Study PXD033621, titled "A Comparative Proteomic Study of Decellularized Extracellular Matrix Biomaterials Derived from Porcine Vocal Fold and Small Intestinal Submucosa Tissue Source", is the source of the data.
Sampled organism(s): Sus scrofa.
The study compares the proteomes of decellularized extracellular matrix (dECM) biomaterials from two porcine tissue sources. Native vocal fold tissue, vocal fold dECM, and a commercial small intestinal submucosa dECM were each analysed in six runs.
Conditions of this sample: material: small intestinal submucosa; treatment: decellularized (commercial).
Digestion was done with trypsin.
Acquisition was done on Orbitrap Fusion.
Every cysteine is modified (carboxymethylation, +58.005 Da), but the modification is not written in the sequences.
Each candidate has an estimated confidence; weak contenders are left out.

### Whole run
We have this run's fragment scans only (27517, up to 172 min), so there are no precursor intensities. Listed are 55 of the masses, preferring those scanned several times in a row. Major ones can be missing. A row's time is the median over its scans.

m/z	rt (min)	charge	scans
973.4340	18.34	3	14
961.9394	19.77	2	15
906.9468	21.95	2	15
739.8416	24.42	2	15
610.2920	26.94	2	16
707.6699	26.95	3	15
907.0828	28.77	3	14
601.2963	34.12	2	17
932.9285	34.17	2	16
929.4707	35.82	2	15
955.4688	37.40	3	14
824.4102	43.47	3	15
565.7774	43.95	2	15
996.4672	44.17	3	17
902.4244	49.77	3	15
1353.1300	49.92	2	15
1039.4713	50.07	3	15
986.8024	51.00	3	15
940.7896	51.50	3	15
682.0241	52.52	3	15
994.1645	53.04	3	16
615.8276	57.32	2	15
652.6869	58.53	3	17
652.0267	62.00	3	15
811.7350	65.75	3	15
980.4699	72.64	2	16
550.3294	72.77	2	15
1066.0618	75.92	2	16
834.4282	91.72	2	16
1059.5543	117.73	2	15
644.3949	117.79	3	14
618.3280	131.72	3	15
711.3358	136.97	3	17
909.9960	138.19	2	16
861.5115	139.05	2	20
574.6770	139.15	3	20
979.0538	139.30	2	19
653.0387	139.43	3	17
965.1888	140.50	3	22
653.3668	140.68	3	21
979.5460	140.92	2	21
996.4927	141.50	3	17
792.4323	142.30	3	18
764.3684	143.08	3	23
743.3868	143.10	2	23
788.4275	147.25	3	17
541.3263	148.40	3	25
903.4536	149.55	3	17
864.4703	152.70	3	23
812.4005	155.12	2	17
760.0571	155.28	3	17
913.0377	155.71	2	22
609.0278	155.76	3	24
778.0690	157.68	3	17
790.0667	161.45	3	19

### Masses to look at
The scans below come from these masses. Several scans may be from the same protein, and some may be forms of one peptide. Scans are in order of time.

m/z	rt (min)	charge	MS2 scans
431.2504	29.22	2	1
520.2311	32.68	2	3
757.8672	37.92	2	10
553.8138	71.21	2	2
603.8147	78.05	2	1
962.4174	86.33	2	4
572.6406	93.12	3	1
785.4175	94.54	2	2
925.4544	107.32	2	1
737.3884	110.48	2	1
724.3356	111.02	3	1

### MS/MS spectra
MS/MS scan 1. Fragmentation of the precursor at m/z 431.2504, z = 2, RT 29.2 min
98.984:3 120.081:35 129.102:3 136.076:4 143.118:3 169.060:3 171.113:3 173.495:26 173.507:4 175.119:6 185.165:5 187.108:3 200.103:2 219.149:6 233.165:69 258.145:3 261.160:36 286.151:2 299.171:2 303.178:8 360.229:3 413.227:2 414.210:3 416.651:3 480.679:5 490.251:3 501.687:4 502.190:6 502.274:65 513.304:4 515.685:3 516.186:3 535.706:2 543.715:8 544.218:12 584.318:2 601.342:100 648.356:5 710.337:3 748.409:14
Putative peptide: LFVAQAGR [98%]
Source protein: Collagen alpha-1(XVIII) chain (COL18A1, A0A286ZIL9)
What each peak is:
98.984 3 n/a
120.081 35 F immonium
129.102 3 n/a
136.076 4 n/a
143.118 3 internal VA-CO
169.060 3 n/a
171.113 3 internal VA
173.495 26 n/a
173.507 4 n/a
175.119 6 y(1)
185.165 5 n/a
187.108 3 n/a
200.103 2 internal AQ
219.149 6 n/a
233.165 69 a(2)
258.145 3 n/a
261.160 36 b(2)
286.151 2 y(3)-NH3
299.171 2 internal VAQ
303.178 8 y(3)
360.229 3 b(3)
413.227 2 y(4)-H2O
414.210 3 y(4)-NH3
416.651 3 n/a
480.679 5 n/a
490.251 3 n/a
501.687 4 n/a
502.190 6 n/a
502.274 65 y(5)
513.304 4 n/a
515.685 3 n/a
516.186 3 n/a
535.706 2 n/a
543.715 8 n/a
544.218 12 n/a
584.318 2 y(6)-NH3
601.342 100 y(6)
648.356 5 n/a
710.337 3 n/a
748.409 14 y(7)

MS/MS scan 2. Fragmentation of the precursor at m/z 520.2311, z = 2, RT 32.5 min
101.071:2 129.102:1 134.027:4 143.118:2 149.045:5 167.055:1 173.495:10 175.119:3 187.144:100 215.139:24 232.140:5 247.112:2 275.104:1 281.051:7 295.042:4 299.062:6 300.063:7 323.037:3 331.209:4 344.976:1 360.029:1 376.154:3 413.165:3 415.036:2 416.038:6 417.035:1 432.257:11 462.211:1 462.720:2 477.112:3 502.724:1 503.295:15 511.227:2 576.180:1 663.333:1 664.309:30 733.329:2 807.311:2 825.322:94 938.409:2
Putative peptide: TLCCATVGR [99%]
Source protein: Fibrillin-1 (FBN1, Q9TV36)
What each peak is:
101.071 2 n/a
129.102 1 n/a
134.027 4 n/a
143.118 2 n/a
149.045 5 n/a
167.055 1 n/a
173.495 10 n/a
175.119 3 y(1)
187.144 100 a(2)
215.139 24 b(2)
232.140 5 y(2)
247.112 2 internal LC-CO
275.104 1 internal LC
281.051 7 n/a
295.042 4 internal CC-CO
299.062 6 n/a
300.063 7 n/a
323.037 3 internal CC
331.209 4 y(3)
344.976 1 n/a
360.029 1 n/a
376.154 3 b(3)
413.165 3 y(7)++
415.036 2 n/a
416.038 6 n/a
417.035 1 n/a
432.257 11 y(4)
462.211 1 n/a
462.720 2 n/a
477.112 3 n/a
502.724 1 n/a
503.295 15 y(5)
511.227 2 precursor-H2O++
576.180 1 n/a
663.333 1 n/a
664.309 30 y(6)
733.329 2 n/a
807.311 2 y(7)-H2O
825.322 94 y(7)
938.409 2 y(8)

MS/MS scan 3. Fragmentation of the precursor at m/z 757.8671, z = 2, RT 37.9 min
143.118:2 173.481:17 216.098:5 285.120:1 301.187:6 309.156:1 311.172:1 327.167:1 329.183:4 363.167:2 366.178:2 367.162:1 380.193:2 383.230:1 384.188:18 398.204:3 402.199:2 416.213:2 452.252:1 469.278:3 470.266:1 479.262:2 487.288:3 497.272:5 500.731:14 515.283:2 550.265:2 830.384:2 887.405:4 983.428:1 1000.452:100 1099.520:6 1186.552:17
Putative peptide: unassigned

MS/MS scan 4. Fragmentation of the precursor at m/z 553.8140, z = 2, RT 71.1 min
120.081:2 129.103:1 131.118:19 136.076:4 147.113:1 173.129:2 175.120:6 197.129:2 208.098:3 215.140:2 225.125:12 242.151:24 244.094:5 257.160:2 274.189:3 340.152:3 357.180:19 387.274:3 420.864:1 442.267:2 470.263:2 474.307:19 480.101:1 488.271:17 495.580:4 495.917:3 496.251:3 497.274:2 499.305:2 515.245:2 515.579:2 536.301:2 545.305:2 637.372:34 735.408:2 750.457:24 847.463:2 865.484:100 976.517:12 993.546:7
Putative peptide: LQDLYSIVR [99%]
Source protein: Collagen alpha-1(XVIII) chain (COL18A1, A0A286ZIL9)
What each peak is:
120.081 2 n/a
129.103 1 n/a
131.118 19 n/a
136.076 4 Y immonium
147.113 1 n/a
173.129 2 n/a
175.120 6 y(1)
197.129 2 n/a
208.098 3 n/a
215.140 2 n/a
225.125 12 b(2)-NH3
242.151 24 b(2)
244.094 5 internal QD
257.160 2 y(2)-NH3
274.189 3 y(2)
340.152 3 b(3)-NH3
357.180 19 b(3)
387.274 3 y(3)
420.864 1 n/a
442.267 2 a(4)
470.263 2 b(4)
474.307 19 y(4)
480.101 1 n/a
488.271 17 y(8)-H2O++
495.580 4 n/a
495.917 3 n/a
496.251 3 n/a
497.274 2 y(8)++
499.305 2 n/a
515.245 2 n/a
515.579 2 n/a
536.301 2 n/a
545.305 2 precursor-NH3++
637.372 34 y(5)
735.408 2 n/a
750.457 24 y(6)
847.463 2 n/a
865.484 100 y(7)
976.517 12 y(8)-NH3
993.546 7 y(8)

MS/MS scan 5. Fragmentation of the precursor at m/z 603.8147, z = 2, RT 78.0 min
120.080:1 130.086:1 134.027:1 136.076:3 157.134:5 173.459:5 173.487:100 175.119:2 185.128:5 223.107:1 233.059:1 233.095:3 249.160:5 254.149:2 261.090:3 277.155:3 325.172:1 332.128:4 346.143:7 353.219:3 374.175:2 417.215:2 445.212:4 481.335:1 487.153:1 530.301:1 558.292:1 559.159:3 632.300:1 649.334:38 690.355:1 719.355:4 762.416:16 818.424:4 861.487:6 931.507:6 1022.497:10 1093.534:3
Putative peptide: IACVLPTLM(diox)R [85%]
Source protein: Complement component C7 (C7, Q9TUQ3)
What each peak is:
120.080 1 n/a
130.086 1 n/a
134.027 1 n/a
136.076 3 n/a
157.134 5 a(2)
173.459 5 n/a
173.487 100 n/a
175.119 2 y(1)
185.128 5 b(2)
223.107 1 n/a
233.059 1 n/a
233.095 3 n/a
249.160 5 n/a
254.149 2 n/a
261.090 3 n/a
277.155 3 n/a
325.172 1 y(5)++
332.128 4 internal ACV
346.143 7 b(3)
353.219 3 n/a
374.175 2 internal CVL
417.215 2 a(4)
445.212 4 b(4)
481.335 1 n/a
487.153 1 n/a
530.301 1 a(5)
558.292 1 b(5)
559.159 3 n/a
632.300 1 y(5)-NH3
649.334 38 y(5)
690.355 1 n/a
719.355 4 n/a
762.416 16 y(6)
818.424 4 n/a
861.487 6 y(7)
931.507 6 n/a
1022.497 10 y(8)
1093.534 3 y(9)

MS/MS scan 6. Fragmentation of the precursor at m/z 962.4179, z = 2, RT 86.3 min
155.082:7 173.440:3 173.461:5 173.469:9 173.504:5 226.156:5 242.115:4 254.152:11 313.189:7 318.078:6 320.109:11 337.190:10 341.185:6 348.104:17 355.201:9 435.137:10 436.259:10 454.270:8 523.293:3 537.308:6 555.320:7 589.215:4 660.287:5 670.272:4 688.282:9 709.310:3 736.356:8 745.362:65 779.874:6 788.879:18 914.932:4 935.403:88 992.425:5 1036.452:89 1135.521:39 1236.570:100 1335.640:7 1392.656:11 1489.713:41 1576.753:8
Putative peptide: CWSPGVTVTPEM(diox)CPIR [90%]
Source protein: Fibrillin-1 (FBN1, Q9TV36)
What each peak is:
155.082 7 internal PG
173.440 3 n/a
173.461 5 n/a
173.469 9 n/a
173.504 5 n/a
226.156 5 n/a
242.115 4 internal SPG
254.152 11 internal PGV
313.189 7 n/a
318.078 6 n/a
320.109 11 a(2)
337.190 10 n/a
341.185 6 internal SPGV
348.104 17 b(2)
355.201 9 internal PGVT
435.137 10 b(3)
436.259 10 n/a
454.270 8 internal PGVTV
523.293 3 n/a
537.308 6 n/a
555.320 7 internal PGVTVT
589.215 4 b(5)
660.287 5 a(6)
670.272 4 b(6)-H2O
688.282 9 b(6)
709.310 3 y(5)
736.356 8 y(13)-H2O++
745.362 65 y(13)++
779.874 6 y(14)-H2O++
788.879 18 y(14)++
914.932 4 n/a
935.403 88 y(7)
992.425 5 n/a
1036.452 89 y(8)
1135.521 39 y(9)
1236.570 100 y(10)
1335.640 7 y(11)
1392.656 11 y(12)
1489.713 41 y(13)
1576.753 8 y(14)

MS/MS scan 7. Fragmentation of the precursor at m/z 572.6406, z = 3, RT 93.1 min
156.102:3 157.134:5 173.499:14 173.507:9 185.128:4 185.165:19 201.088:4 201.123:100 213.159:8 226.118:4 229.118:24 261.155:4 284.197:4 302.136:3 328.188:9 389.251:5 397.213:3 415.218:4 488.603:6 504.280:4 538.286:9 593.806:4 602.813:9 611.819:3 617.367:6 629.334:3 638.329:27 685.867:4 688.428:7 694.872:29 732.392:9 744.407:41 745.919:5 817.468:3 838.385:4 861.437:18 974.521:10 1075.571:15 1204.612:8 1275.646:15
Putative peptide: DIVIAETLEDLDKNK [99%]
Source protein: Reticulocalbin-3 (RCN3, A0A8D1X3N0)
What each peak is:
156.102 3 n/a
157.134 5 internal IA-CO
173.499 14 n/a
173.507 9 n/a
185.128 4 internal IA
185.165 19 internal IV-CO
201.088 4 internal AE
201.123 100 a(2)
213.159 8 internal IV
226.118 4 n/a
229.118 24 b(2)
261.155 4 y(2)
284.197 4 internal VIA
302.136 3 internal AET
328.188 9 b(3)
389.251 5 y(3)
397.213 3 n/a
415.218 4 internal IAET
488.603 6 n/a
504.280 4 y(4)
538.286 9 y(9)++
593.806 4 y(10)-H2O++
602.813 9 y(10)++
611.819 3 n/a
617.367 6 y(5)
629.334 3 n/a
638.329 27 y(11)++
685.867 4 y(12)-H2O++
688.428 7 n/a
694.872 29 y(12)++
732.392 9 y(6)
744.407 41 y(13)++
745.919 5 n/a
817.468 3 n/a
838.385 4 n/a
861.437 18 y(7)
974.521 10 y(8)
1075.571 15 y(9)
1204.612 8 y(10)
1275.646 15 y(11)

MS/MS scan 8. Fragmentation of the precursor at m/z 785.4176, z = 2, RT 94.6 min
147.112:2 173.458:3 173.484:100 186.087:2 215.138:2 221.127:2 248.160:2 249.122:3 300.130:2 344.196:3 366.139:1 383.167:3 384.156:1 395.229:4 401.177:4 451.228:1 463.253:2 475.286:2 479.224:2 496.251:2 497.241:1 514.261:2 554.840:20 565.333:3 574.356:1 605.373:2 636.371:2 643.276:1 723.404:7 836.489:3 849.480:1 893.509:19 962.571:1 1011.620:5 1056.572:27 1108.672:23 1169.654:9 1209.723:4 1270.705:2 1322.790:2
Putative peptide: ANNTLYGLSAGIFTK [99%]
Source protein: Aldehyde dehydrogenase 1A1 (A0A8D1TNV3)
What each peak is:
147.112 2 y(1)
173.458 3 n/a
173.484 100 n/a
186.087 2 b(2)
215.138 2 n/a
221.127 2 n/a
248.160 2 y(2)
249.122 3 n/a
300.130 2 b(3)
344.196 3 n/a
366.139 1 n/a
383.167 3 b(4)-H2O
384.156 1 n/a
395.229 4 y(3)
401.177 4 b(4)
451.228 1 n/a
463.253 2 n/a
475.286 2 n/a
479.224 2 n/a
496.251 2 b(5)-H2O
497.241 1 n/a
514.261 2 b(5)
554.840 20 n/a
565.333 3 y(5)
574.356 1 n/a
605.373 2 n/a
636.371 2 y(6)
643.276 1 n/a
723.404 7 y(7)
836.489 3 y(8)
849.480 1 n/a
893.509 19 y(9)
962.571 1 n/a
1011.620 5 n/a
1056.572 27 y(10)
1108.672 23 n/a
1169.654 9 y(11)
1209.723 4 n/a
1270.705 2 y(12)
1322.790 2 n/a

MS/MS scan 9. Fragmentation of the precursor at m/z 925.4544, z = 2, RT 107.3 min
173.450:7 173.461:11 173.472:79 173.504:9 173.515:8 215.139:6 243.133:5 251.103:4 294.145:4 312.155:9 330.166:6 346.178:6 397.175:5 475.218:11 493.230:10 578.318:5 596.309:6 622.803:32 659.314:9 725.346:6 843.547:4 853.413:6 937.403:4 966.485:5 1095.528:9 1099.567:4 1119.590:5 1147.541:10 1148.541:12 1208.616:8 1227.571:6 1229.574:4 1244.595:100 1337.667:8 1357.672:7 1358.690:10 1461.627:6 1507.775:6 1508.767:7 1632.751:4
Putative peptide: ELSYLPPLYDYSAYR [99%]
Source protein: Complement component C7 (C7, Q9TUQ3)
What each peak is:
173.450 7 n/a
173.461 11 n/a
173.472 79 n/a
173.504 9 n/a
173.515 8 n/a
215.139 6 a(2)
243.133 5 b(2)
251.103 4 internal SY
294.145 4 n/a
312.155 9 b(3)-H2O
330.166 6 b(3)
346.178 6 n/a
397.175 5 n/a
475.218 11 b(4)-H2O
493.230 10 b(4)
578.318 5 n/a
596.309 6 n/a
622.803 32 y(10)++
659.314 9 y(5)
725.346 6 n/a
843.547 4 n/a
853.413 6 n/a
937.403 4 y(7)
966.485 5 n/a
1095.528 9 n/a
1099.567 4 n/a
1119.590 5 n/a
1147.541 10 y(9)
1148.541 12 y(9) isotope
1208.616 8 n/a
1227.571 6 y(10)-NH3
1229.574 4 n/a
1244.595 100 y(10)
1337.667 8 n/a
1357.672 7 y(11)
1358.690 10 n/a
1461.627 6 n/a
1507.775 6 n/a
1508.767 7 n/a
1632.751 4 n/a

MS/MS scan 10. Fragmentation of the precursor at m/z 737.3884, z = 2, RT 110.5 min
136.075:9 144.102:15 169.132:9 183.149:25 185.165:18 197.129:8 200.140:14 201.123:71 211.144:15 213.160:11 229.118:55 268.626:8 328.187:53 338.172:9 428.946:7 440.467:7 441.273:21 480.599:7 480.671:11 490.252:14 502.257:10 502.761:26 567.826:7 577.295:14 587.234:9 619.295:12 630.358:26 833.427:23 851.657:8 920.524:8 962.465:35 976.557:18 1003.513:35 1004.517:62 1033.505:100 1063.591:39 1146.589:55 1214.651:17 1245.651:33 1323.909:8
Against scan 7, the neutral mass is about 242.14 Da lighter. Shared peaks include scan 7's b(2) and b(3). Shifted by that mass: scan 7's y(6) to 490.252 (y(4) here), y(7) to 619.295 (y(5) here), y(9) to 833.427 (y(7) here), y(10) to 962.465 (y(8) here), y(11) to 1033.505 (y(9) here).
Putative peptide: DIVIAETLEDLDK [99%]
Source protein: Reticulocalbin-3 (RCN3, A0A8D1X3N0)
What each peak is:
136.075 9 n/a
144.102 15 n/a
169.132 9 n/a
183.149 25 n/a
185.165 18 internal IV-CO
197.129 8 n/a
200.140 14 n/a
201.123 71 a(2)
211.144 15 n/a
213.160 11 internal IV
229.118 55 b(2)
268.626 8 n/a
328.187 53 b(3)
338.172 9 n/a
428.946 7 n/a
440.467 7 n/a
441.273 21 b(4)
480.599 7 n/a
480.671 11 n/a
490.252 14 y(4)
502.257 10 n/a
502.761 26 n/a
567.826 7 n/a
577.295 14 n/a
587.234 9 n/a
619.295 12 y(5)
630.358 26 n/a
833.427 23 y(7)
851.657 8 n/a
920.524 8 n/a
962.465 35 y(8)
976.557 18 n/a
1003.513 35 n/a
1004.517 62 n/a
1033.505 100 y(9)
1063.591 39 n/a
1146.589 55 y(10)
1214.651 17 n/a
1245.651 33 y(11)
1323.909 8 n/a

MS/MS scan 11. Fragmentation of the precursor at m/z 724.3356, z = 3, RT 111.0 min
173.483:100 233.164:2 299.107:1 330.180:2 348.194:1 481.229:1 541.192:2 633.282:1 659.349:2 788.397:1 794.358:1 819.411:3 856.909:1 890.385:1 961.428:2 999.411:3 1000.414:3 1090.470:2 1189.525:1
Putative peptide: QM(diox)GFPLIYVEAEQVEDDR [35%]
Source protein: Aminopeptidase (NPEPPS, A0A8D1IV89), if the peptide is right
What each peak is:
173.483 100 n/a
233.164 2 n/a
299.107 1 n/a
330.180 2 n/a
348.194 1 n/a
481.229 1 n/a
541.192 2 n/a
633.282 1 y(5)
659.349 2 n/a
788.397 1 n/a
794.358 1 n/a
819.411 3 b(7)
856.909 1 n/a
890.385 1 y(7)
961.428 2 y(8)
999.411 3 n/a
1000.414 3 n/a
1090.470 2 y(9)
1189.525 1 y(10)

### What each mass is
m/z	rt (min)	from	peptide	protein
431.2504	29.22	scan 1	LFVAQAGR	COL18A1
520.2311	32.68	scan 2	TLCCATVGR	FBN1
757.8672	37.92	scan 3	unknown	-
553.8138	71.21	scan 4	LQDLYSIVR	COL18A1
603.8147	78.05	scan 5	IACVLPTLM(diox)R	C7
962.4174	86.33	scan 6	CWSPGVTVTPEM(diox)CPIR	FBN1
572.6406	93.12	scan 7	DIVIAETLEDLDKNK	RCN3
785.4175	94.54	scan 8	ANNTLYGLSAGIFTK	Aldehyde dehydrogenase 1A1 (A0A8D1TNV3)
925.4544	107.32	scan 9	ELSYLPPLYDYSAYR	C7
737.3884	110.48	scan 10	DIVIAETLEDLDK	RCN3
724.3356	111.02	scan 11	QM(diox)GFPLIYVEAEQVEDDR (only a guess)	NPEPPS, if the peptide is right

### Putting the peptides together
- Scans 1 and 4: 2 peptides of Collagen alpha-1(XVIII) chain (COL18A1, A0A286ZIL9). These scans cover residues 628-635 and 1625-1633 of its 1755 residues.
- Scans 2 and 6: 2 peptides of Fibrillin-1 (FBN1, Q9TV36). These scans cover residues 207-215 and 365-380 of its 2871 residues.
- Scans 5 and 9: 2 peptides of Complement component C7 (C7, Q9TUQ3). These scans cover residues 279-293 and 629-638 of its 843 residues.
- Scans 7 and 10: 2 peptides of Reticulocalbin-3 (RCN3, A0A8D1X3N0). These scans cover residues 209-223 of its 335 residues.